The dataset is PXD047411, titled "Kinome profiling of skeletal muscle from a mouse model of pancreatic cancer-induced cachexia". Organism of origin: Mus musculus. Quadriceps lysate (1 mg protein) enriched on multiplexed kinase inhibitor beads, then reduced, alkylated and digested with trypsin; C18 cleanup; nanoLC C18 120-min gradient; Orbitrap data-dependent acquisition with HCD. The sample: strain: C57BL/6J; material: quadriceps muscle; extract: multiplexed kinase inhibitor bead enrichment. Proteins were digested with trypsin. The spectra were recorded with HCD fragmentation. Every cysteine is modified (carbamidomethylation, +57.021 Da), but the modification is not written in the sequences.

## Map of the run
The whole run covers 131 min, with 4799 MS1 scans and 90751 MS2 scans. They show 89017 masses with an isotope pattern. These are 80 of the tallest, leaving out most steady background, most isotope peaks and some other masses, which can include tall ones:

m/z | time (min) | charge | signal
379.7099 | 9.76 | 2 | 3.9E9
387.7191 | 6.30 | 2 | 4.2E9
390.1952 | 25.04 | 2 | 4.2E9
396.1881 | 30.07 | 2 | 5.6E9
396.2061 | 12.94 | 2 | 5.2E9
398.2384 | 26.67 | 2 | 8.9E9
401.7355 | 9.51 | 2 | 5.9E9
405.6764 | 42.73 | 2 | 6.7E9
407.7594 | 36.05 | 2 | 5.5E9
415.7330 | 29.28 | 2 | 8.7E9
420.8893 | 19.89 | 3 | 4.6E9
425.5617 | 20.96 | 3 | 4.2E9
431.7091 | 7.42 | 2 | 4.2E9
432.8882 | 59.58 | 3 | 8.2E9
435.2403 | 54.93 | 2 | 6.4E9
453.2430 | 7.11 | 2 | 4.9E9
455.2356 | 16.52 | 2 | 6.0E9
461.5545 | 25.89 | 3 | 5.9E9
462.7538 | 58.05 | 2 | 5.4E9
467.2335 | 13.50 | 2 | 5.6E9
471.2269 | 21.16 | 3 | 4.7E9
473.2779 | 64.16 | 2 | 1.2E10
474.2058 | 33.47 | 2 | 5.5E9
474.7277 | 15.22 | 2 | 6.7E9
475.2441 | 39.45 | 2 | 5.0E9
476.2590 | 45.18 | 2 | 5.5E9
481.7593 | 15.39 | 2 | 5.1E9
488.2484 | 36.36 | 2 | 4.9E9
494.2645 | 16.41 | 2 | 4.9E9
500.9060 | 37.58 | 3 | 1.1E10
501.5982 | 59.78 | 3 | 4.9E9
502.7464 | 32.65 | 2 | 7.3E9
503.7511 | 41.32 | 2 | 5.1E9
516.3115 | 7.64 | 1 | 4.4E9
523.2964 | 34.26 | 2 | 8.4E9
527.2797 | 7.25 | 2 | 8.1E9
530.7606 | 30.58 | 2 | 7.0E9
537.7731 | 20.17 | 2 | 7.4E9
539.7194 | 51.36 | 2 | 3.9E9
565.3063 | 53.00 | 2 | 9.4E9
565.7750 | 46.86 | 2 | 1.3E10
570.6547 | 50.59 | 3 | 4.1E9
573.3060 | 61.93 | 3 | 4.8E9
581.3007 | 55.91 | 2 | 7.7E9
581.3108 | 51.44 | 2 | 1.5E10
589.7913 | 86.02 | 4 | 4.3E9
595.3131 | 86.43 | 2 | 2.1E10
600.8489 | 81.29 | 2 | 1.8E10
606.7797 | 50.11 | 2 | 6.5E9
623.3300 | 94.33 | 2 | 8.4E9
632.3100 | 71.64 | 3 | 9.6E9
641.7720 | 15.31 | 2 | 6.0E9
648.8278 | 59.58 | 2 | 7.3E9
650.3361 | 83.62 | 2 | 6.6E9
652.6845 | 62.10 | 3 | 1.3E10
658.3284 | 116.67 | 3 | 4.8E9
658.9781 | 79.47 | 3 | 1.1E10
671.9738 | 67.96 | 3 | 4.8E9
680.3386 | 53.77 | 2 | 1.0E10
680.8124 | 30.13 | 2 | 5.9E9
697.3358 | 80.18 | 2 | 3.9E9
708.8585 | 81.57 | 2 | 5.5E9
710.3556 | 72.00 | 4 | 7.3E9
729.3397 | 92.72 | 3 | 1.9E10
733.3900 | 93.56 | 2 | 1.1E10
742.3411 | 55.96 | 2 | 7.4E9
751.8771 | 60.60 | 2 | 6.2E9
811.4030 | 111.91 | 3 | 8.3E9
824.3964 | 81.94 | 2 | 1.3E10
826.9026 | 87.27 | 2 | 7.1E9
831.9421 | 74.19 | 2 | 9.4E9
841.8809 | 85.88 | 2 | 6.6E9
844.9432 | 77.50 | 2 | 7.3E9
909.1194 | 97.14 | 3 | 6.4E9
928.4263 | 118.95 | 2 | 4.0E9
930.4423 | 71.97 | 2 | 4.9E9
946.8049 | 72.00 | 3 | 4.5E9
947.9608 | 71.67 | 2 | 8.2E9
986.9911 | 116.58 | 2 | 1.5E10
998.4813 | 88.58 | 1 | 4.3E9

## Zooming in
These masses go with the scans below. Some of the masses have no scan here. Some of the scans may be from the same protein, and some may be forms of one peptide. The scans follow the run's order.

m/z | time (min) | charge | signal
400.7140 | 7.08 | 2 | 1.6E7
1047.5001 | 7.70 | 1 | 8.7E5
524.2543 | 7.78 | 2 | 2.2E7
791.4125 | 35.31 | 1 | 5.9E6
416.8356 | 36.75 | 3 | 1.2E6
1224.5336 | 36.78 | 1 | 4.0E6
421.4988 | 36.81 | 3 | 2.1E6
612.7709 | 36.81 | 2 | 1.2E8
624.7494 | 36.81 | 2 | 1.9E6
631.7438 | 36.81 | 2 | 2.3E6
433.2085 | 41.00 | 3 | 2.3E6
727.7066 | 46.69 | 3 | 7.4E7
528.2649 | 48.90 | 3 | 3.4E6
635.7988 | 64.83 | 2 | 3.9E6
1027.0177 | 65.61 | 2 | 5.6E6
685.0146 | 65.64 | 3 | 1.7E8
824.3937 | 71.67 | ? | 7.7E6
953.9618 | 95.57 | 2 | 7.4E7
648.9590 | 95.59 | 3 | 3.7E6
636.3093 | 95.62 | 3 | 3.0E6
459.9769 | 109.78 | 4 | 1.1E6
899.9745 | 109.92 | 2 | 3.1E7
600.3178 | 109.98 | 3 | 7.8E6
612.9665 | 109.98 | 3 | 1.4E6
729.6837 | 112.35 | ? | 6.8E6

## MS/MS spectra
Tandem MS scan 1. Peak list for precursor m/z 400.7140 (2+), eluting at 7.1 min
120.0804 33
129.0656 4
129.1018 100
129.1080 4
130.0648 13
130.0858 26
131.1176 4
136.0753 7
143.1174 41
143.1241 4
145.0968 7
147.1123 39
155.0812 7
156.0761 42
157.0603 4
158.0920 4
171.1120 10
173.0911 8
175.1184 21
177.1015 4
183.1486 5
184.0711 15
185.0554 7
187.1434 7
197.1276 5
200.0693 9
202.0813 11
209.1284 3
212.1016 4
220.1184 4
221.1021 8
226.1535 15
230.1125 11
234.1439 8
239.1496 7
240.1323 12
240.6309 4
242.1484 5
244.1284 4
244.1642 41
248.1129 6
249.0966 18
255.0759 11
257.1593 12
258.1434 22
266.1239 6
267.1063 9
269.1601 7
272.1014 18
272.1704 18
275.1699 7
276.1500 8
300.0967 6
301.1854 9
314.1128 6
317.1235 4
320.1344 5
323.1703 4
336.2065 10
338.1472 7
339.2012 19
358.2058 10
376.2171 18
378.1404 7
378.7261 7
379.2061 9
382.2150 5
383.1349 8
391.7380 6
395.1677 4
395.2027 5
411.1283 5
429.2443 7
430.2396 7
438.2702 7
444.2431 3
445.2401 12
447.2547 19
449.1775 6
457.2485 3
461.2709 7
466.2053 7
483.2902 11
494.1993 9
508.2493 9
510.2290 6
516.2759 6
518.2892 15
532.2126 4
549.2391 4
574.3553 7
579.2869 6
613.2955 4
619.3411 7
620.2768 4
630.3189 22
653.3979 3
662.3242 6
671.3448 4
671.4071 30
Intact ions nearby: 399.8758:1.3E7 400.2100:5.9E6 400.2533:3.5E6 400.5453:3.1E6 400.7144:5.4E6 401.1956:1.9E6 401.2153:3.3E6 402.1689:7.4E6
Fragment assignments: 147.1123 (y1) | 301.1854 (y3) | 358.2058 (y4) | 445.2401 (y5) | 516.2759 (y6) | 630.3189 (y7) | 171.1120 (b2) | 129.1018 (y1-H2O) | 130.0858 (y1-NH3) | 613.2955 (y7-NH3) | 579.2869 (b7-H2O) | 143.1174 (a2) | 257.1593 (a3)
Peptide call: AVNASGPGK
Confidence in the match: firm

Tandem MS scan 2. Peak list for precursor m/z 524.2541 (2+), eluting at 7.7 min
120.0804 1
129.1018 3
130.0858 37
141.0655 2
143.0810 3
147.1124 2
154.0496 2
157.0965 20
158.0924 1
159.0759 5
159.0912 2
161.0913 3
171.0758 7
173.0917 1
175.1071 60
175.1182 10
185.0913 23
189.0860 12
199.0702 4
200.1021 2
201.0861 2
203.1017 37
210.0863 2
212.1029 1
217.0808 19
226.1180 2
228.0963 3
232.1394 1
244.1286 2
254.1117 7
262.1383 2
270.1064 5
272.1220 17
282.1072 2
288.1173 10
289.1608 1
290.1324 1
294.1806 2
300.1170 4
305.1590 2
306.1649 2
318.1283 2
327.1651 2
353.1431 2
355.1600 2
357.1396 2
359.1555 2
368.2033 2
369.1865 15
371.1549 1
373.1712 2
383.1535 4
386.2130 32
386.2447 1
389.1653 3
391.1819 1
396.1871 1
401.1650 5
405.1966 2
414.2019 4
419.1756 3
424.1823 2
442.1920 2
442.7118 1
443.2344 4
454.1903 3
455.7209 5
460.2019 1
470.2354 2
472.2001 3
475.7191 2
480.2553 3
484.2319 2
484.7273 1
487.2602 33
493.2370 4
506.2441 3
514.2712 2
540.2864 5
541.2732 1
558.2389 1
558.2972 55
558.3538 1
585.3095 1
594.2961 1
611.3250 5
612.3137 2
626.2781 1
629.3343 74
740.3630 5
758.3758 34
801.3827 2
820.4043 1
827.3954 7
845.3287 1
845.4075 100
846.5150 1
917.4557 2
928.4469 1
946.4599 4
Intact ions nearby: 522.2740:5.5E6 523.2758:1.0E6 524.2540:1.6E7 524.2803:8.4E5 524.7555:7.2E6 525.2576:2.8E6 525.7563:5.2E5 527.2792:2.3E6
Fragment assignments: 175.1182 (y1) | 289.1608 (y2) | 386.2130 (y3) | 487.2602 (y4) | 558.2972 (y5) | 629.3343 (y6) | 758.3758 (y7) | 845.4075 (y8) | 946.4599 (y9) | 203.1017 (b2) | 290.1324 (b3) | 419.1756 (b4) | 158.0924 (y1-NH3) | 368.2033 (y3-H2O) | 369.1865 (y3-NH3) | 470.2354 (y4-NH3) | 540.2864 (y5-H2O) | 541.2732 (y5-NH3) | 611.3250 (y6-H2O) | 612.3137 (y6-NH3) | 306.1649 (y6-H2O^2) | 740.3630 (y7-H2O) | 827.3954 (y8-H2O) | 414.2019 (y8-H2O^2) | 928.4469 (y9-H2O) | 185.0913 (b2-H2O) | 272.1220 (b3-H2O) | 401.1650 (b4-H2O) | 472.2001 (b5-H2O) | 175.1071 (a2) | 262.1383 (a3) | 391.1819 (a4) | 143.0810 (internal AA) | 161.0913 (internal TS-CO) | 171.0758 (internal TS-H2O) | 173.0917 (internal AT) | 189.0860 (internal TS) | 199.0702 (internal SE-H2O) | 201.0861 (internal EA) | 212.1029 (internal PN) | 217.0808 (internal SE) | 226.1180 (internal AAT-H2O) | 244.1286 (internal AAT) | 270.1064 (internal SEA-H2O) | 288.1173 (internal SEA) | 300.1170 (internal TSE-H2O) | 318.1283 (internal TSE) | 359.1555 (internal SEAA) | 373.1712 (internal EAAT) | 389.1653 (internal TSEA)
Peptide call: TTSEAATPNR
Confidence in the match: firm

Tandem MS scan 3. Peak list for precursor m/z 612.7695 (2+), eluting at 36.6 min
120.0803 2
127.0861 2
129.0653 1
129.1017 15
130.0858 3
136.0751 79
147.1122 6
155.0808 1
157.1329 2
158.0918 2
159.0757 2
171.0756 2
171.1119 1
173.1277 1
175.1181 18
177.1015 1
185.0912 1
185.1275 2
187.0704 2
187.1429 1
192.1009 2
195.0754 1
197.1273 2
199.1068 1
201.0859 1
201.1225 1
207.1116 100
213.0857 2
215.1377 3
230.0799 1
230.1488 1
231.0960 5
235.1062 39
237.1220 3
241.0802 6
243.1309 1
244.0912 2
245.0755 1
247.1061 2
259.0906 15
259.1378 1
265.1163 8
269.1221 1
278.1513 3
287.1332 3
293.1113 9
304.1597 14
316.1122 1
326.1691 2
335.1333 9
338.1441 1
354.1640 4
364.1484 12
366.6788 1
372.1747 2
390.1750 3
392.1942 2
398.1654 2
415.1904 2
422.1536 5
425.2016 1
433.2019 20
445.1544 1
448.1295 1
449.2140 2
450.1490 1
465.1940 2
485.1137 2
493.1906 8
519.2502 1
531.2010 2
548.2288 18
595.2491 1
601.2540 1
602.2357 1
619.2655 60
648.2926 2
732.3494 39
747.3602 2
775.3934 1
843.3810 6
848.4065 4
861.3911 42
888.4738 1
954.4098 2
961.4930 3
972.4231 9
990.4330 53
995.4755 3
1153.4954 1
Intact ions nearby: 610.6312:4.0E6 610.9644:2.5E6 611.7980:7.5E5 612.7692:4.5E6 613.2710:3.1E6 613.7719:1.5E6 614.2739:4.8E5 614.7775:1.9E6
Fragment assignments: 175.1181 (y1) | 304.1597 (y2) | 433.2019 (y3) | 548.2288 (y4) | 619.2655 (y5) | 732.3494 (y6) | 366.6788 (y6^2) | 861.3911 (y7) | 990.4330 (y8) | 1153.4954 (y9) | 235.1062 (b2) | 364.1484 (b3) | 493.1906 (b4) | 158.0918 (y1-NH3) | 287.1332 (y2-NH3) | 415.1904 (y3-H2O) | 531.2010 (y4-NH3) | 601.2540 (y5-H2O) | 602.2357 (y5-NH3) | 843.3810 (y7-H2O) | 972.4231 (y8-H2O) | 207.1116 (a2) | 465.1940 (a4) | 157.1329 (internal IA-CO) | 159.0757 (internal AD-CO) | 185.1275 (internal IA) | 187.0704 (internal AD) | 215.1377 (internal EI-CO) | 231.0960 (internal EE-CO) | 241.0802 (internal EE-H2O) | 243.1309 (internal EI) | 245.0755 (internal DE) | 259.0906 (internal EE) | 265.1163 (internal YE-CO) | 293.1113 (internal YE) | 316.1122 (internal ADE) | 354.1640 (internal EEI-H2O) | 372.1747 (internal EEI) | 422.1536 (internal YEE) | 445.1544 (internal ADEE) | 136.0751 (Imm-Y)
Peptide call: AYEEIADEER
Confidence in the match: firm

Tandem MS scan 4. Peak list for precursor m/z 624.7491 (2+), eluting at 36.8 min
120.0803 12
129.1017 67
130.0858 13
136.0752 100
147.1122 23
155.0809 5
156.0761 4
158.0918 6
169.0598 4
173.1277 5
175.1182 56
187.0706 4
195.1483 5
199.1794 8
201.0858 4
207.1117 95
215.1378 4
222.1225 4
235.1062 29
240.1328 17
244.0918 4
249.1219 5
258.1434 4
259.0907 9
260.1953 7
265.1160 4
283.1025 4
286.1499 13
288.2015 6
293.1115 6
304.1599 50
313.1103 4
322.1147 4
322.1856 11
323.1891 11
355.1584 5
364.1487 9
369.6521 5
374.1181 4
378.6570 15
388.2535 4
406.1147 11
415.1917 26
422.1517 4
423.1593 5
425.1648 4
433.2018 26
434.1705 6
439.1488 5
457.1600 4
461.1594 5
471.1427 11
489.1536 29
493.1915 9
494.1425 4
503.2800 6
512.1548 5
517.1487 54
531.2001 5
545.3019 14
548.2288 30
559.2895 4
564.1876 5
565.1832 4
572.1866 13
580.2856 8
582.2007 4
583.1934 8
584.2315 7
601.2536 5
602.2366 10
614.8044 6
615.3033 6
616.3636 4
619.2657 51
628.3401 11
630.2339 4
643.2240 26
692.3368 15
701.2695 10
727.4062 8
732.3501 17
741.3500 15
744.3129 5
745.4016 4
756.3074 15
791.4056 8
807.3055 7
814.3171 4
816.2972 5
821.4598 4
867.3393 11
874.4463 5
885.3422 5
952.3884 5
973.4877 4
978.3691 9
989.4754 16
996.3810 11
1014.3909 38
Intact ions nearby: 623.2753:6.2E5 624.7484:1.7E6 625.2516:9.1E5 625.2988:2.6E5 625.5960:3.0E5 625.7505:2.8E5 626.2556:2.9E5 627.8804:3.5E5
Compared with scan 3, this peptide measures about 23.96 Da heavier. The peaks in common include scan 3's b2, b3, y1, y2, y3, y4, y5 and y6. Shifted by that mass: scan 3's b4 to 517.1487, y7 to 885.3422, y8 to 1014.3909.
Fragment assignments: 175.1182 (y1) | 304.1599 (y2) | 433.2018 (y3) | 548.2288 (y4) | 619.2657 (y5) | 732.3501 (y6) | 885.3422 (y7) | 1014.3909 (y8) | 235.1062 (b2) | 364.1487 (b3) | 517.1487 (b4) | 630.2339 (b5) | 701.2695 (b6) | 816.2972 (b7) | 158.0918 (y1-NH3) | 286.1499 (y2-H2O) | 415.1917 (y3-H2O) | 531.2001 (y4-NH3) | 601.2536 (y5-H2O) | 602.2366 (y5-NH3) | 867.3393 (y7-H2O) | 434.1705 (y7-H2O^2) | 996.3810 (y8-H2O) | 207.1117 (a2) | 489.1536 (a4) | 187.0706 (internal AD) | 259.0907 (internal EE) | 265.1160 (internal YE-CO) | 293.1115 (internal YE) | 374.1181 (internal DEE) | 136.0752 (Imm-Y)
Peptide call: AYEEIADEER + an aluminium ion in place of three protons (+23.958 Da) (site open)
Confidence in the match: good

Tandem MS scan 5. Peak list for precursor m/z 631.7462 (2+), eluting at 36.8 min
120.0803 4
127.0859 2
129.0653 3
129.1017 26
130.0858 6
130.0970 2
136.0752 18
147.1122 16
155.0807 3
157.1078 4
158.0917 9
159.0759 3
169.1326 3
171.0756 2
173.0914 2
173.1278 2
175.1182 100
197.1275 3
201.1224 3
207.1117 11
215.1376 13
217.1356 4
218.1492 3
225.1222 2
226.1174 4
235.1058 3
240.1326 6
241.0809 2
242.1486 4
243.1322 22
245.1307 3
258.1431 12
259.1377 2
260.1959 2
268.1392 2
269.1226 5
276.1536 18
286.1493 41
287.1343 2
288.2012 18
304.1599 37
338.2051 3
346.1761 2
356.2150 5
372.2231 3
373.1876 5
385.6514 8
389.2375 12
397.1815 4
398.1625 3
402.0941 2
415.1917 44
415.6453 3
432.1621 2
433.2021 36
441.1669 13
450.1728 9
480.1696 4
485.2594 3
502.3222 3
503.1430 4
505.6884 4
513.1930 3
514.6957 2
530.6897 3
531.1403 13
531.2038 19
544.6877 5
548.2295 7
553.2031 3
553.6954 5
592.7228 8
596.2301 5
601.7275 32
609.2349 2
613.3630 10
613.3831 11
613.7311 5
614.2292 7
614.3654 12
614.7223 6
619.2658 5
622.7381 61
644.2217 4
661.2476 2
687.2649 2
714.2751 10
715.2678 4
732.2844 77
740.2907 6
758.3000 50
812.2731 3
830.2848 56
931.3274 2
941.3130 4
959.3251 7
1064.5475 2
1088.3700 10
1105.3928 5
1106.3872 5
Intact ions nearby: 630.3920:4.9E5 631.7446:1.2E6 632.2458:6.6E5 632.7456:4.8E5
Compared with scan 3, the neutral mass is about 37.95 Da heavier. Shared peaks include that scan's b2, y1, y2, y3, y4 and y5. Moved by the same mass: that scan's b3 to 402.0941, b4 to 531.1403.
Fragment assignments: 175.1182 (y1) | 304.1599 (y2) | 433.2021 (y3) | 548.2295 (y4) | 619.2658 (y5) | 514.6957 (y8^2) | 596.2301 (y9^2) | 235.1058 (b2) | 402.0941 (b3) | 531.1403 (b4) | 644.2217 (b5) | 830.2848 (b7) | 959.3251 (b8) | 1088.3700 (b9) | 157.1078 (y1-H2O) | 158.0917 (y1-NH3) | 286.1493 (y2-H2O) | 287.1343 (y2-NH3) | 415.1917 (y3-H2O) | 531.2038 (y4-NH3) | 505.6884 (y8-H2O^2) | 812.2731 (b7-H2O) | 941.3130 (b8-H2O) | 207.1117 (a2) | 503.1430 (a4) | 931.3274 (a8) | 622.7381 (p-H2O^2) | 215.1376 (internal EI-CO) | 225.1222 (internal EI-H2O) | 243.1322 (internal EI) | 136.0752 (Imm-Y)
Peptide call: AYEEIADEER, carrying a calcium ion in place of two protons (+37.947 Da) at an undetermined site
Confidence in the match: good

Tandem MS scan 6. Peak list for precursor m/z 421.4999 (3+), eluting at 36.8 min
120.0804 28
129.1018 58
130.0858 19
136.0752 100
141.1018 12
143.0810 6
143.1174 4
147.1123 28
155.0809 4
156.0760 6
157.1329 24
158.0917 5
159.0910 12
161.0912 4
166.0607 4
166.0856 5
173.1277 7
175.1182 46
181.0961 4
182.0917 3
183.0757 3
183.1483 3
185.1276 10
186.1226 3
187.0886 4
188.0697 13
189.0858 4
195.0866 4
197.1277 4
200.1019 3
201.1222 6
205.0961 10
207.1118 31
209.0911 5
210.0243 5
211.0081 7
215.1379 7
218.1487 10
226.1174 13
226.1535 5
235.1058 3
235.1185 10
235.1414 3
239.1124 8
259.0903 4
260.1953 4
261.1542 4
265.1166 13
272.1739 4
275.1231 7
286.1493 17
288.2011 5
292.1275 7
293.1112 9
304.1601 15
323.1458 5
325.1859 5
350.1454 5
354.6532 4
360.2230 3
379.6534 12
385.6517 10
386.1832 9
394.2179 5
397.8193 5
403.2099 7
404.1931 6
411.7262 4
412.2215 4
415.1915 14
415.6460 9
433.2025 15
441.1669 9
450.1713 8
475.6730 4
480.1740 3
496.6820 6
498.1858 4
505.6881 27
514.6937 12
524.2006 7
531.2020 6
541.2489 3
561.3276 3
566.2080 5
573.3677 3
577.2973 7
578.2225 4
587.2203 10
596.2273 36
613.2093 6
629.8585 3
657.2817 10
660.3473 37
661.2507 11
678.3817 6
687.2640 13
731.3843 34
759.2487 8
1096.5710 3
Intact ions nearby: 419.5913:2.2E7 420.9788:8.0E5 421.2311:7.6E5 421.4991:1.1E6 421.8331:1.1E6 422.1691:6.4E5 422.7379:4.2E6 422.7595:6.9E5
Against scan 3, this peptide measures about 37.95 Da heavier. The peaks in common include scan 3's b2, y1, y2 and y3. Moved by the same mass, divided by the ion's charge: that scan's y6^2 to 385.6517.
Fragment assignments: 175.1182 (y1) | 304.1601 (y2) | 433.2025 (y3) | 385.6517 (y6^2) | 450.1713 (y7^2) | 514.6937 (y8^2) | 596.2273 (y9^2) | 397.8193 (y9^3) | 235.1058 (b2) | 158.0917 (y1-NH3) | 286.1493 (y2-H2O) | 415.1915 (y3-H2O) | 441.1669 (y7-H2O^2) | 505.6881 (y8-H2O^2) | 587.2203 (y9-H2O^2) | 207.1118 (a2) | 136.0752 (Imm-Y)
Peptide call: AYEEIADEER + a potassium ion in place of a proton (+37.956 Da) (site open)
Confidence in the match: good

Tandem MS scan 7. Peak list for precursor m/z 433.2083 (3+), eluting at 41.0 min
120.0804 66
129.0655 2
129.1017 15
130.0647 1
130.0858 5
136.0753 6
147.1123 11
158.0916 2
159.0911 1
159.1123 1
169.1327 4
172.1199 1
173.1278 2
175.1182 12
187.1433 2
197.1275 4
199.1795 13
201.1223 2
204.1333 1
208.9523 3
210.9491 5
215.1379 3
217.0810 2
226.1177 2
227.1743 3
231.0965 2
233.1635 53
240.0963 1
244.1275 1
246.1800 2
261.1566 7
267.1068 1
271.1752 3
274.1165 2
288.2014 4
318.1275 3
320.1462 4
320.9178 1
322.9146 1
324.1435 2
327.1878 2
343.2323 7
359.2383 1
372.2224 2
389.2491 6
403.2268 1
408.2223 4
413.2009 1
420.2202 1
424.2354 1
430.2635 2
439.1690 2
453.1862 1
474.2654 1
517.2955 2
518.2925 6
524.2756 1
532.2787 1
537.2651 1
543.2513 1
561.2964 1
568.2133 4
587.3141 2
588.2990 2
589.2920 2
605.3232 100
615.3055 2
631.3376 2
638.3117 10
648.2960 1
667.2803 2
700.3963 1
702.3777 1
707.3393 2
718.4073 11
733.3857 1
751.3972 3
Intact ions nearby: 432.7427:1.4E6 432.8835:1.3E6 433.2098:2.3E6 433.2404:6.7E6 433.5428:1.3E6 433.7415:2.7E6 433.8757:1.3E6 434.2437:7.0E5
Fragment assignments: 147.1123 (y1) | 246.1800 (y2) | 343.2323 (y3) | 172.1199 (y3^2) | 430.2635 (y4) | 517.2955 (y5) | 631.3376 (y6) | 439.1690 (b3) | 568.2133 (b4) | 667.2803 (b5) | 129.1017 (y1-H2O) | 130.0858 (y1-NH3) | 274.1165 (a2) | 159.0911 (Imm-W)
Peptide call: N(deam)WHEVNSSPVK
Confidence in the match: good

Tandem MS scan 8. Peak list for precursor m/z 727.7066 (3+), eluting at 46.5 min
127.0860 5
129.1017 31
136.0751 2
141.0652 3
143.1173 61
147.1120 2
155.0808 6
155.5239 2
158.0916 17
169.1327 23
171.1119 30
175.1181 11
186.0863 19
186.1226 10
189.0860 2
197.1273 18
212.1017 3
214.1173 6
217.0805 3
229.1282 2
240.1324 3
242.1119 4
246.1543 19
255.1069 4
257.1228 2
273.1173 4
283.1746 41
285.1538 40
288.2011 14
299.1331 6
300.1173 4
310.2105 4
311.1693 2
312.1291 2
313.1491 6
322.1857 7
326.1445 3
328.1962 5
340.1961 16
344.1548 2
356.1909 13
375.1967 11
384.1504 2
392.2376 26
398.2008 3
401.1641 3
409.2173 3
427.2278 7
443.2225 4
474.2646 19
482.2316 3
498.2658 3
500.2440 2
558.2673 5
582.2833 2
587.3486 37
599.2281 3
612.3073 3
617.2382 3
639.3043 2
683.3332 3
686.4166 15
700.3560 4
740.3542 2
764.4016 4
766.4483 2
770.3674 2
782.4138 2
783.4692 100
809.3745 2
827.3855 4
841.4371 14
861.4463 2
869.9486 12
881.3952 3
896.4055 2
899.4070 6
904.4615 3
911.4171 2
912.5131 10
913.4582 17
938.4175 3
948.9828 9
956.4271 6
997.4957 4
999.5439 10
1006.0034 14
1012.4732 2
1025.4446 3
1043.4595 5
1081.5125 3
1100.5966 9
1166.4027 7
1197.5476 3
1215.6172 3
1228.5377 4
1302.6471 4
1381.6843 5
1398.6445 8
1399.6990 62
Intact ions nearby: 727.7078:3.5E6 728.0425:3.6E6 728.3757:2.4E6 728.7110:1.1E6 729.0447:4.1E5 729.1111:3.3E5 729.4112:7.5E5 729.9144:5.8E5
Fragment assignments: 175.1181 (y1) | 246.1543 (y2) | 375.1967 (y3) | 474.2646 (y4) | 587.3486 (y5) | 686.4166 (y6) | 783.4692 (y7) | 392.2376 (y7^2) | 912.5131 (y8) | 999.5439 (y9) | 1100.5966 (y10) | 1215.6172 (y11) | 1302.6471 (y12) | 1399.6990 (y13) | 700.3560 (y13^2) | 764.4016 (y14^2) | 841.4371 (y16^2) | 869.9486 (y17^2) | 913.4582 (y18^2) | 948.9828 (y19^2) | 1006.0034 (y20^2) | 171.1119 (b2) | 285.1538 (b3) | 356.1909 (b4) | 443.2225 (b5) | 500.2440 (b6) | 782.4138 (b9) | 1081.5125 (b12) | 1398.6445 (b15) | 158.0916 (y1-NH3) | 229.1282 (y2-NH3) | 766.4483 (y7-NH3) | 1381.6843 (y13-H2O) | 904.4615 (y18-H2O^2) | 997.4957 (y20-NH3^2) | 482.2316 (b6-H2O) | 861.4463 (b10-H2O) | 143.1173 (a2) | 328.1962 (a4) | 127.0860 (internal GP-CO) | 155.0808 (internal GP) | 169.1327 (internal PV-CO) | 186.0863 (internal NA) | 186.1226 (internal GK) | 189.0860 (internal TS) | 197.1273 (internal PV) | 212.1017 (internal GPG) | 214.1173 (internal VN) | 217.0805 (internal DT) | 242.1119 (internal SGP) | 255.1069 (internal NAS-H2O) | 273.1173 (internal NAS) | 283.1746 (internal PGK) | 299.1331 (internal SGPG) | 300.1173 (internal PSD) | 310.2105 (internal PVL) | 313.1491 (internal ASGP) | 340.1961 (internal GPGK) | 401.1641 (internal PSDT) | 582.2833 (internal PGKPSD) | 617.2382 (internal PSDTSE)
Peptide call: AVNASGPGKPSDTSEPVLVEAR
Confidence in the match: firm

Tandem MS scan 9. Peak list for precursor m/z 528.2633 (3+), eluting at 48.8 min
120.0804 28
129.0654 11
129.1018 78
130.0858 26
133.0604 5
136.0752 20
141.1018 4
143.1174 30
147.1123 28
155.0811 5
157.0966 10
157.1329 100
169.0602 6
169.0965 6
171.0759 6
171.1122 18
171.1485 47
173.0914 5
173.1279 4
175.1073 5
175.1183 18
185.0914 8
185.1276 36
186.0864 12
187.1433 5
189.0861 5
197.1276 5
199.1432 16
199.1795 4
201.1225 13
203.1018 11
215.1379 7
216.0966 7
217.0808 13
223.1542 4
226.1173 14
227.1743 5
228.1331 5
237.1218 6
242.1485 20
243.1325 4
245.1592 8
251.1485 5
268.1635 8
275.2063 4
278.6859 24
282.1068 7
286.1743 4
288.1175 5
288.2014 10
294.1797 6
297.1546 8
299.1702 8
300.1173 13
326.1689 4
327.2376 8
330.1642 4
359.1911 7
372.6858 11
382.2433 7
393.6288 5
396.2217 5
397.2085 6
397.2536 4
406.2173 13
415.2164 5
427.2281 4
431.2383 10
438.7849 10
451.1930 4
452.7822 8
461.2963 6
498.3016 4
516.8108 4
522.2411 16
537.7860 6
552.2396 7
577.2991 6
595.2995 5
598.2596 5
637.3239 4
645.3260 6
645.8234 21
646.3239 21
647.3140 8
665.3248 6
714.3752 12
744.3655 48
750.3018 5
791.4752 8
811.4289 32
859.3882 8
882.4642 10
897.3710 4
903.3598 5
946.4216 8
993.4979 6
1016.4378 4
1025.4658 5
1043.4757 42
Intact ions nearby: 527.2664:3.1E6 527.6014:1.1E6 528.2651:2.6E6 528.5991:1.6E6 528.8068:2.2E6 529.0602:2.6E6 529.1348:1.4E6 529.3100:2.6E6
Fragment assignments: 147.1123 (y1) | 294.1797 (y2) | 431.2383 (y3) | 647.3140 (y5) | 744.3655 (y6) | 372.6858 (y6^2) | 859.3882 (y7) | 946.4216 (y8) | 1043.4757 (y9) | 522.2411 (y9^2) | 185.1276 (b2) | 242.1485 (b3) | 129.1018 (y1-H2O) | 130.0858 (y1-NH3) | 1025.4658 (y9-H2O) | 157.1329 (a2) | 228.1331 (internal GIG) | 282.1068 (internal PSD-H2O) | 299.1702 (internal IGQ) | 300.1173 (internal PSD) | 396.2217 (internal IGQP) | 451.1930 (internal PSEH) | 598.2596 (internal PSEHF) | 120.0804 (Imm-F)
Peptide call: LAGIGQPSDPSEHFK
Confidence in the match: firm

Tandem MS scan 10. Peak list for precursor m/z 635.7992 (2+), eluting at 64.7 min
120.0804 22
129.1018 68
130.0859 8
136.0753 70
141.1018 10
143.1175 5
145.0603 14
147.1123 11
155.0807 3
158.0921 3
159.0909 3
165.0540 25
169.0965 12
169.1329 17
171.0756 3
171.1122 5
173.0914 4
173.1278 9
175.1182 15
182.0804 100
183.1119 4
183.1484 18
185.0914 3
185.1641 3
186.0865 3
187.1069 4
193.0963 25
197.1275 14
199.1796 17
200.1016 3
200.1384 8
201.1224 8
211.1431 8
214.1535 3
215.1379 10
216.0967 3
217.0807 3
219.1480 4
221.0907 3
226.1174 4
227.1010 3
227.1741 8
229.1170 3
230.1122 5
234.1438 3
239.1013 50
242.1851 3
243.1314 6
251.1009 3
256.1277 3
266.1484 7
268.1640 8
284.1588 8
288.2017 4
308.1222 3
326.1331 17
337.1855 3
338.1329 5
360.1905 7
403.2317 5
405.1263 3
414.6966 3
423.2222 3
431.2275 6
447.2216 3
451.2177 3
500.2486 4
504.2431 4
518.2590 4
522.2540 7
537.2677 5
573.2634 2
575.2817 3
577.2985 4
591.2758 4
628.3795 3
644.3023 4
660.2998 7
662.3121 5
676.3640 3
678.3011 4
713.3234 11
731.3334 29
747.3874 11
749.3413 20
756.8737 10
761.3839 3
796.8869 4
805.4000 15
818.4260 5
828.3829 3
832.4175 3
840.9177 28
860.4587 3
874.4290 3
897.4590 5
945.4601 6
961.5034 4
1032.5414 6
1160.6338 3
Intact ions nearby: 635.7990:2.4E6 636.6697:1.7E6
Fragment assignments: 182.0804 (y1) | 239.1013 (y2) | 326.1331 (y3) | 522.2540 (y5) | 169.0965 (b2) | 268.1640 (b3) | 431.2275 (b4) | 518.2590 (b5) | 575.2817 (b6) | 662.3121 (b7) | 749.3413 (b8) | 945.4601 (b10) | 221.0907 (y2-H2O) | 308.1222 (y3-H2O) | 504.2431 (y5-H2O) | 591.2758 (y6-H2O) | 678.3011 (y7-H2O) | 500.2486 (b5-H2O) | 644.3023 (b7-H2O) | 731.3334 (b8-H2O) | 828.3829 (b9-H2O) | 141.1018 (a2) | 403.2317 (a4) | 266.1484 (internal SPV-H2O) | 284.1588 (internal SPV) | 360.1905 (internal PVY) | 447.2216 (internal PVYS) | 136.0753 (Imm-Y)
Peptide call: APVYSGSSPVSGY
Confidence in the match: firm

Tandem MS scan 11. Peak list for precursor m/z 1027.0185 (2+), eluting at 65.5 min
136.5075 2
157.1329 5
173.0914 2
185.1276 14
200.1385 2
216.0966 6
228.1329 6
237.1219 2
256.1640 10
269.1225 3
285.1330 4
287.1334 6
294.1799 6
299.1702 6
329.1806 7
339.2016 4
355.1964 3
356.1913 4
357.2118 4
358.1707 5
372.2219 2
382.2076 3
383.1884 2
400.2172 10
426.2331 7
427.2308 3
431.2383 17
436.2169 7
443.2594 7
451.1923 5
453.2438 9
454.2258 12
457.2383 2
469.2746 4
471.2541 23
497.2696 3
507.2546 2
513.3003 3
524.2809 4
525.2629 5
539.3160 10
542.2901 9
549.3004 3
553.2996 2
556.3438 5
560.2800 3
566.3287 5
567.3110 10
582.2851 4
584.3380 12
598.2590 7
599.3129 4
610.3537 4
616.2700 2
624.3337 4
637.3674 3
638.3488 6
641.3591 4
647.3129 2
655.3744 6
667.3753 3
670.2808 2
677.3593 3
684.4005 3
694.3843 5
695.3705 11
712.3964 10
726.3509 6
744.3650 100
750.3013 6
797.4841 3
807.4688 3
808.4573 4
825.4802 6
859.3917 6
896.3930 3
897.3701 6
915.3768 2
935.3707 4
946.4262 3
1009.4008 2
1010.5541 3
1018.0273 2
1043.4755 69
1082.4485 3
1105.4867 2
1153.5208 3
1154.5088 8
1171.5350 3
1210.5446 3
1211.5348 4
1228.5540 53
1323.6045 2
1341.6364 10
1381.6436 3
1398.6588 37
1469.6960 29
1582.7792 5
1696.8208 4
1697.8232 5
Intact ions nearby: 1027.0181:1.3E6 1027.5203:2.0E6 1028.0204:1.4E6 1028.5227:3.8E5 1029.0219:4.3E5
Against scan 9, this peptide measures about 470.25 Da heavier. Recurring here: that scan's b2, y2, y3, y5, y6, y7, y8 and y9. Moved by the same mass: that scan's b3 to 712.3964 (b8 here).
Fragment assignments: 294.1799 (y2) | 431.2383 (y3) | 560.2800 (y4) | 647.3129 (y5) | 744.3650 (y6) | 859.3917 (y7) | 946.4262 (y8) | 1043.4755 (y9) | 1171.5350 (y10) | 1228.5540 (y11) | 1341.6364 (y12) | 1398.6588 (y13) | 1469.6960 (y14) | 1582.7792 (y15) | 1696.8208 (y16) | 185.1276 (b2) | 256.1640 (b3) | 357.2118 (b4) | 471.2541 (b5) | 584.3380 (b6) | 655.3744 (b7) | 712.3964 (b8) | 825.4802 (b9) | 1010.5541 (b11) | 726.3509 (y6-H2O) | 1153.5208 (y10-H2O) | 1154.5088 (y10-NH3) | 1210.5446 (y11-H2O) | 1211.5348 (y11-NH3) | 1381.6436 (y13-NH3) | 339.2016 (b4-H2O) | 453.2438 (b5-H2O) | 454.2258 (b5-NH3) | 566.3287 (b6-H2O) | 567.3110 (b6-NH3) | 637.3674 (b7-H2O) | 638.3488 (b7-NH3) | 694.3843 (b8-H2O) | 695.3705 (b8-NH3) | 807.4688 (b9-H2O) | 808.4573 (b9-NH3) | 157.1329 (a2) | 443.2594 (a5) | 556.3438 (a6) | 684.4005 (a8) | 797.4841 (a9) | 173.0914 (internal AT) | 200.1385 (internal NL-CO) | 216.0966 (internal TN) | 228.1329 (internal NL) | 269.1225 (internal ATN-H2O) | 285.1330 (internal HF) | 287.1334 (internal ATN) | 299.1702 (internal NLA) | 329.1806 (internal TNL) | 356.1913 (internal NLAG) | 358.1707 (internal AATN) | 400.2172 (internal ATNL) | 451.1923 (internal PSEH) | 598.2590 (internal PSEHF) | 1697.8232 (y16+i)
Peptide call: IAATNLAGIGQPSDPSEHFK
Confidence in the match: firm

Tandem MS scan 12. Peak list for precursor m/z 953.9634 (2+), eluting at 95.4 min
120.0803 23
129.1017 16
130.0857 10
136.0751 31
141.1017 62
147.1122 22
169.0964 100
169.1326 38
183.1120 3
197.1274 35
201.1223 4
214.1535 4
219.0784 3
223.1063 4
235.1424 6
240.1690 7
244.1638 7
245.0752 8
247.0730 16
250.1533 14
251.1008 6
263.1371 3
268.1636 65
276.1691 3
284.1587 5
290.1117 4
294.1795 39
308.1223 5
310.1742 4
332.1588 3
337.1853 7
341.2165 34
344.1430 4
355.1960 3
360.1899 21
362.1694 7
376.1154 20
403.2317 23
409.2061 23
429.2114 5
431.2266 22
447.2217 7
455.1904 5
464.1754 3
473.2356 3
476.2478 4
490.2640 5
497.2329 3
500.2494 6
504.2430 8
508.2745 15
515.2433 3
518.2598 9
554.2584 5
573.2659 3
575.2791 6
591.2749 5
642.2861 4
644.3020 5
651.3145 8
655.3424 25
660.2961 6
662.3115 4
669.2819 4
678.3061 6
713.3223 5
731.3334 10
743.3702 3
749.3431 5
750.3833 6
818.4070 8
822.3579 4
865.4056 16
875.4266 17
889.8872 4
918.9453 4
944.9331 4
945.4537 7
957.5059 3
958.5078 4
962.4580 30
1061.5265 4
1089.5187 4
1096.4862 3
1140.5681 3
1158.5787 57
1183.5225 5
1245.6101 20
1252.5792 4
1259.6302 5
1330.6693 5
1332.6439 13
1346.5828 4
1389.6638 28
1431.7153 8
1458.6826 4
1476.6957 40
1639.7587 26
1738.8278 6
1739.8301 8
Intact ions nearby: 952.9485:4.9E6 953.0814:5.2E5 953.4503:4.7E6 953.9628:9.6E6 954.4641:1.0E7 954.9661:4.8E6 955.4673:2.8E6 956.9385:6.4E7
Against scan 10, the neutral mass is about 636.33 Da heavier. The peaks in common include that scan's b2, b3, b4, b5, b6, b7 and b8. Shifted by that mass: scan 10's y1 to 818.4070 (y6 here), y2 to 875.4266 (y7 here), y3 to 962.4580 (y8 here), y5 to 1158.5787 (y10 here).
Fragment assignments: 147.1122 (y1) | 294.1795 (y2) | 409.2061 (y3) | 508.2745 (y4) | 655.3424 (y5) | 818.4070 (y6) | 875.4266 (y7) | 962.4580 (y8) | 1061.5265 (y9) | 1158.5787 (y10) | 1245.6101 (y11) | 1332.6439 (y12) | 1389.6638 (y13) | 1476.6957 (y14) | 1639.7587 (y15) | 1738.8278 (y16) | 169.0964 (b2) | 268.1636 (b3) | 431.2266 (b4) | 518.2598 (b5) | 575.2791 (b6) | 662.3115 (b7) | 749.3431 (b8) | 1089.5187 (b12) | 1252.5792 (b13) | 129.1017 (y1-H2O) | 130.0857 (y1-NH3) | 276.1691 (y2-H2O) | 490.2640 (y4-H2O) | 1140.5681 (y10-H2O) | 1458.6826 (y14-H2O) | 250.1533 (b3-H2O) | 500.2494 (b5-H2O) | 644.3020 (b7-H2O) | 731.3334 (b8-H2O) | 141.1017 (a2) | 240.1690 (a3) | 403.2317 (a4) | 169.1326 (internal PV-CO) | 197.1274 (internal PV) | 223.1063 (internal YS-CO) | 235.1424 (internal VY-CO) | 251.1008 (internal YS) | 263.1371 (internal VY) | 284.1587 (internal SPV) | 290.1117 (internal YSG-H2O) | 308.1223 (internal YSG) | 360.1899 (internal PVY) | 362.1694 (internal FVD) | 447.2217 (internal PVYS) | 455.1904 (internal SGYF) | 504.2430 (internal PVYSG) | 591.2749 (internal PVYSGS) | 651.3145 (internal PVSGYF) | 120.0803 (Imm-F) | 136.0751 (Imm-Y) | 1739.8301 (y16+i)
Peptide call: APVYSGSSPVSGYFVDFK
Confidence in the match: firm
Looks chimeric with: MDEVTADSVTLSWEPPK [z=2] - 244.1638 (y2) | 247.0730 (b2) | 341.2165 (y3) | 376.1154 (b3) | 743.3702 (y6) | 957.5059 (y8)

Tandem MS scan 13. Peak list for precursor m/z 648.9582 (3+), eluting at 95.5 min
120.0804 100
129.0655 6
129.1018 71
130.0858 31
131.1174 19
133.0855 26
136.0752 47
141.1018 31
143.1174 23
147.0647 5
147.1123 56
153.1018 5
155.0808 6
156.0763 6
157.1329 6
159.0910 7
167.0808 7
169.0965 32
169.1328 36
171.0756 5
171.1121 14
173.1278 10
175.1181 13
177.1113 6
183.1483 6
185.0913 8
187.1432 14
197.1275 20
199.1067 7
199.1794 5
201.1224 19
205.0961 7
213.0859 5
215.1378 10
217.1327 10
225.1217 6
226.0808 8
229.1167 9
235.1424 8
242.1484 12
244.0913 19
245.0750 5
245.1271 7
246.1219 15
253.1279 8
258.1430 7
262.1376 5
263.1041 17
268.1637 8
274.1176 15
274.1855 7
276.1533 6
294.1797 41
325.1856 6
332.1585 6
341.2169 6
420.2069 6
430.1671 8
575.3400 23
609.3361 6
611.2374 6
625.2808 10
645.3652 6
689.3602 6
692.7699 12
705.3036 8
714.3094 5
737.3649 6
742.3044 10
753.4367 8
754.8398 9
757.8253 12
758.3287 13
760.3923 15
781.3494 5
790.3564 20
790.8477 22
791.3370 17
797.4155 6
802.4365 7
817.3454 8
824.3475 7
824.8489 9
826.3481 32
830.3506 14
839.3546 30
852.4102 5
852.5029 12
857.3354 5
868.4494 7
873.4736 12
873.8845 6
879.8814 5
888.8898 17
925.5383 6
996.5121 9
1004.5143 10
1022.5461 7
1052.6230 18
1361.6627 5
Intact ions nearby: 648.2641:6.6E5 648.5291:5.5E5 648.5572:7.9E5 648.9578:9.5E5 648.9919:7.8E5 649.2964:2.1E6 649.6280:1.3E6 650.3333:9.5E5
Fragment assignments: 147.1123 (y1) | 294.1797 (y2) | 714.3094 (y13^2) | 757.8253 (y14^2) | 839.3546 (y15^2) | 888.8898 (y16^2) | 625.2808 (y17^3) | 169.0965 (b2) | 268.1637 (b3) | 129.1018 (y1-H2O) | 130.0858 (y1-NH3) | 705.3036 (y13-H2O^2) | 830.3506 (y15-H2O^2) | 879.8814 (y16-H2O^2) | 141.1018 (a2) | 120.0804 (Imm-F) | 136.0752 (Imm-Y) | 758.3287 (y14^2+i)
Peptide call: APVYSGSSPVSGYFVDFK, carrying a calcium ion in place of two protons (+37.947 Da) at an undetermined site
Confidence in the match: tentative

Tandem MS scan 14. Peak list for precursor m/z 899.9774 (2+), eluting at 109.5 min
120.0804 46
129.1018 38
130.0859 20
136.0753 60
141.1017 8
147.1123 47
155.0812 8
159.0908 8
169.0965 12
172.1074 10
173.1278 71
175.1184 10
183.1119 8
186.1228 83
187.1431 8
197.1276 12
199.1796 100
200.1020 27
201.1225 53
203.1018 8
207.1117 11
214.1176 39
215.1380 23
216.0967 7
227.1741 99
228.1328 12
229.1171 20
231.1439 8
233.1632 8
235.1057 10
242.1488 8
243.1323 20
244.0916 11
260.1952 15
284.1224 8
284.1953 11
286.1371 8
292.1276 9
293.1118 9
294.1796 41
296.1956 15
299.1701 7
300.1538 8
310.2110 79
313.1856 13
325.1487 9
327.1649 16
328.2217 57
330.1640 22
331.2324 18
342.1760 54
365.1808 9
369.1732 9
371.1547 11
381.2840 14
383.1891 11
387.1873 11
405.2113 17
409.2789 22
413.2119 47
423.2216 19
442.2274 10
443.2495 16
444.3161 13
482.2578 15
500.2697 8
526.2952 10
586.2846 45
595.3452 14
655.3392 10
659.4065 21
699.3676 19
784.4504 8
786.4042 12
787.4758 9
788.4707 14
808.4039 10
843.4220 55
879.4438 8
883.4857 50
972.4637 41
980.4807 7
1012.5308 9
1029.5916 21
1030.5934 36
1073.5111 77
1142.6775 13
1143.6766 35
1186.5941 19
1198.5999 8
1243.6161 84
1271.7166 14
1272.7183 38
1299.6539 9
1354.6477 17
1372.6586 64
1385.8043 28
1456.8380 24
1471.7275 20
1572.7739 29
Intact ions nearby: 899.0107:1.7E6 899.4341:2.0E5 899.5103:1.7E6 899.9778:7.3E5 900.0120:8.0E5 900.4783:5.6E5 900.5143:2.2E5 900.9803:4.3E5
Fragment assignments: 147.1123 (y1) | 294.1796 (y2) | 423.2216 (y3) | 586.2846 (y4) | 699.3676 (y5) | 786.4042 (y6) | 843.4220 (y7) | 972.4637 (y8) | 1073.5111 (y9) | 1186.5941 (y10) | 1243.6161 (y11) | 1372.6586 (y12) | 1471.7275 (y13) | 1572.7739 (y14) | 227.1741 (b2) | 328.2217 (b3) | 129.1018 (y1-H2O) | 130.0859 (y1-NH3) | 405.2113 (y3-H2O) | 1354.6477 (y12-H2O) | 310.2110 (b3-H2O) | 409.2789 (b4-H2O) | 595.3452 (b6-H2O) | 199.1796 (a2) | 173.1278 (internal TV-CO) | 183.1119 (internal TV-H2O) | 187.1431 (internal LT-CO) | 197.1276 (internal LT-H2O) | 201.1225 (internal TV) | 215.1380 (internal LT) | 229.1171 (internal VE) | 286.1371 (internal VEG) | 293.1118 (internal YE) | 300.1538 (internal EGL) | 330.1640 (internal TVE) | 387.1873 (internal TVEG) | 443.2495 (internal LTVE) | 120.0804 (Imm-F) | 136.0753 (Imm-Y)
Peptide call: ILTVEGLTEGSLYEFK
Confidence in the match: firm
Looks chimeric with: NVQALEIELQSQLALK [z=2] - 214.1176 (b2) | 260.1952 (y2) | 331.2324 (y3) | 342.1760 (b3) | 413.2119 (b4) | 444.3161 (y4) | 526.2952 (b5) | 655.3392 (b6) | 659.4065 (y6) | 1029.5916 (y9) | 1142.6775 (y10) | 1271.7166 (y11)

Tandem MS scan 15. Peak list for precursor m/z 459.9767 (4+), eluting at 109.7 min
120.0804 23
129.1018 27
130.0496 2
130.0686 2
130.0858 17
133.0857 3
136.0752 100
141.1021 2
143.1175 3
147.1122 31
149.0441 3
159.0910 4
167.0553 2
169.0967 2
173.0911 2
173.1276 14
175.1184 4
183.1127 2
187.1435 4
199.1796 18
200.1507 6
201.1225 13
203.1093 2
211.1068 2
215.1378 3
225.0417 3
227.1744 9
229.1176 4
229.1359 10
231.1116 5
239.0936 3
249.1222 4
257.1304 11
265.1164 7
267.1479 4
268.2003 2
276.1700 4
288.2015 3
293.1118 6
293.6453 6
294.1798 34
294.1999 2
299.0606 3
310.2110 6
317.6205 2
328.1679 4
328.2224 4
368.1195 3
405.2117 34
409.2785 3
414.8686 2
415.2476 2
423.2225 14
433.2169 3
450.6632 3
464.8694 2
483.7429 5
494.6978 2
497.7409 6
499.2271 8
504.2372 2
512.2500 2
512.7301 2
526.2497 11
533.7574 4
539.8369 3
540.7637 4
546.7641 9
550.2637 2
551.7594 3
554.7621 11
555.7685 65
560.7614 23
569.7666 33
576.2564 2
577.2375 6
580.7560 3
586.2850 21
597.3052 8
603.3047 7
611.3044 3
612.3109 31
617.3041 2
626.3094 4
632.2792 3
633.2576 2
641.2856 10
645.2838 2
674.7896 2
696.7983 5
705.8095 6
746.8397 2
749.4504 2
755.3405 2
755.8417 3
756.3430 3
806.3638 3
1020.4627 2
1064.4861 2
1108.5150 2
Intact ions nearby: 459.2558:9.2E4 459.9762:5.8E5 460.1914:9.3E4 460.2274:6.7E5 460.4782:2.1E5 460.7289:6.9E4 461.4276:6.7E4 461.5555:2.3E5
Against scan 14, this peptide measures about 37.94 Da heavier. Recurring here: scan 14's b2, b3, y1, y2, y3 and y4.
Fragment assignments: 147.1122 (y1) | 294.1798 (y2) | 423.2225 (y3) | 586.2850 (y4) | 293.6453 (y4^2) | 641.2856 (y11^2) | 705.8095 (y12^2) | 755.3405 (y13^2) | 227.1744 (b2) | 328.2224 (b3) | 129.1018 (y1-H2O) | 130.0858 (y1-NH3) | 276.1700 (y2-H2O) | 405.2117 (y3-H2O) | 203.1093 (y3-H2O^2) | 632.2792 (y11-H2O^2) | 696.7983 (y12-H2O^2) | 310.2110 (b3-H2O) | 409.2785 (b4-H2O) | 199.1796 (a2) | 173.1276 (internal TV-CO) | 183.1127 (internal TV-H2O) | 187.1435 (internal LT-CO) | 201.1225 (internal TV) | 211.1068 (internal VE-H2O) | 215.1378 (internal LT) | 229.1176 (internal VE) | 265.1164 (internal YE-CO) | 293.1118 (internal YE) | 120.0804 (Imm-F) | 136.0752 (Imm-Y) | 755.8417 (y13^2+i) | 756.3430 (y13^2+2i)
Peptide call: ILTVEGLTEGSLYEFK with a calcium ion in place of two protons (+37.947 Da); the site is not settled
Confidence in the match: good

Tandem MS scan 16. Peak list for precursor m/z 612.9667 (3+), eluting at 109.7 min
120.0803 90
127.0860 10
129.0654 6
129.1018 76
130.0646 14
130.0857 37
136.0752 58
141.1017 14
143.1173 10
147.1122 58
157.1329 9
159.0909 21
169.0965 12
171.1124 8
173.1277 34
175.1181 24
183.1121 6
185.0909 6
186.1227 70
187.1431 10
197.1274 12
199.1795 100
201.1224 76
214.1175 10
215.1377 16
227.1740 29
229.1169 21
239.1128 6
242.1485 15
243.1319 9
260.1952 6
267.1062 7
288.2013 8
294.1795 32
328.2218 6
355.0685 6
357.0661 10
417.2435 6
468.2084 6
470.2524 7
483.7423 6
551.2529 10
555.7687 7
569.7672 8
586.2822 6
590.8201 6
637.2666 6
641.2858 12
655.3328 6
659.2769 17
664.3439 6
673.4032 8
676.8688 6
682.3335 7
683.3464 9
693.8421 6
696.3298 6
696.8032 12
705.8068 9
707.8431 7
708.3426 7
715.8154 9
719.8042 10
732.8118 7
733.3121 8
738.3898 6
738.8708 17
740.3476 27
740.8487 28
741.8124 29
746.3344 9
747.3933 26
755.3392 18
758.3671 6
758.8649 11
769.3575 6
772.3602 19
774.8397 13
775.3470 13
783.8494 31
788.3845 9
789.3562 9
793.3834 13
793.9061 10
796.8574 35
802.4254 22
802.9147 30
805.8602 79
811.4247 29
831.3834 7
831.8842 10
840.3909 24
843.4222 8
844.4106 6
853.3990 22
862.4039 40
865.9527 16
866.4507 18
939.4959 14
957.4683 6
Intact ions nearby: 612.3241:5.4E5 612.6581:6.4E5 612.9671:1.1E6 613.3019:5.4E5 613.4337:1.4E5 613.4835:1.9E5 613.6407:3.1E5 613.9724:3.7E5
Same neutral mass as scan 15, in a different charge state and at about the same time. The peaks in common include that scan's b2, b3, y1, y2, y4, y11^2, y12^2 and y13^2.
Fragment assignments: 147.1122 (y1) | 294.1795 (y2) | 586.2822 (y4) | 843.4222 (y7) | 641.2858 (y11^2) | 705.8068 (y12^2) | 755.3392 (y13^2) | 805.8602 (y14^2) | 862.4039 (y15^2) | 227.1740 (b2) | 328.2218 (b3) | 129.1018 (y1-H2O) | 130.0857 (y1-NH3) | 696.8032 (y12-H2O^2) | 746.3344 (y13-H2O^2) | 796.8574 (y14-H2O^2) | 853.3990 (y15-H2O^2) | 199.1795 (a2) | 120.0803 (Imm-F) | 136.0752 (Imm-Y)
Peptide call: ILTVEGLTEGSLYEFK with a calcium ion in place of two protons (+37.947 Da); the site is not settled
Confidence in the match: good

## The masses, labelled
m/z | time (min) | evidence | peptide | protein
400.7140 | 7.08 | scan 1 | AVNASGPGK | Myom2
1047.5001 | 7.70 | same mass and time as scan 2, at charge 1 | TTSEAATPNR | Myom2
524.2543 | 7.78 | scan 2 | TTSEAATPNR | Myom2
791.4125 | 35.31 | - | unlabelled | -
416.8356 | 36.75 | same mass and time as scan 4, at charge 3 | AYEEIADEER plus an aluminium ion in place of three protons (+23.958 Da), site not determined | Myom2
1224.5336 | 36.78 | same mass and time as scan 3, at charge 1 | AYEEIADEER | Myom2
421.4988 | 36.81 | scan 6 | AYEEIADEER and a potassium ion in place of a proton (+37.956 Da), position not fixed by the fragments | Myom2
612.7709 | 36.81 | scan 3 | AYEEIADEER | Myom2
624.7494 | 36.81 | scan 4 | AYEEIADEER with an aluminium ion in place of three protons (+23.958 Da) (unlocalised) | Myom2
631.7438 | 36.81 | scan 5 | AYEEIADEER with a calcium ion in place of two protons (+37.947 Da) (unlocalised) | Myom2
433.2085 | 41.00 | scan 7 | N(deam)WHEVNSSPVK | Myom2
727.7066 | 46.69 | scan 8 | AVNASGPGKPSDTSEPVLVEAR | Myom2
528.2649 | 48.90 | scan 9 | LAGIGQPSDPSEHFK | Myom2
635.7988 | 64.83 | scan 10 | APVYSGSSPVSGY | Myom2
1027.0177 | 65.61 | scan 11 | IAATNLAGIGQPSDPSEHFK | Myom2
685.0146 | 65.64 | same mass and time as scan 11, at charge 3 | IAATNLAGIGQPSDPSEHFK | Myom2
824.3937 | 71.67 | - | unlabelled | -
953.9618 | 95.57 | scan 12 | APVYSGSSPVSGYFVDFK | Myom2
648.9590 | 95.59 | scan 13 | APVYSGSSPVSGYFVDFK with a calcium ion in place of two protons (+37.947 Da) (unlocalised) (only a guess) | Myom2, if the peptide is right
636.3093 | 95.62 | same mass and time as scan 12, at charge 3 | APVYSGSSPVSGYFVDFK | Myom2
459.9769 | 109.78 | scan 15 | ILTVEGLTEGSLYEFK with a calcium ion in place of two protons (+37.947 Da) (unlocalised) | Myom2
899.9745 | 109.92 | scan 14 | ILTVEGLTEGSLYEFK | Myom2
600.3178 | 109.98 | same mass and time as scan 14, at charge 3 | ILTVEGLTEGSLYEFK | Myom2
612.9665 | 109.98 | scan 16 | ILTVEGLTEGSLYEFK with a calcium ion in place of two protons (+37.947 Da); the site is not settled | Myom2
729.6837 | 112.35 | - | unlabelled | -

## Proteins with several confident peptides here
- Scans 1, 2, 3, 4, 5, 6, 7, 8, 9, 10, 11, 12, 14, 15 and 16: 10 peptides of Myomesin 2 (Myom2, Q14BI5). These scans cover residues 756-766, 769-804, 835-852, 861-870, 889-910 and 946-955 of its 1463 residues. Scan 13 may belong here too.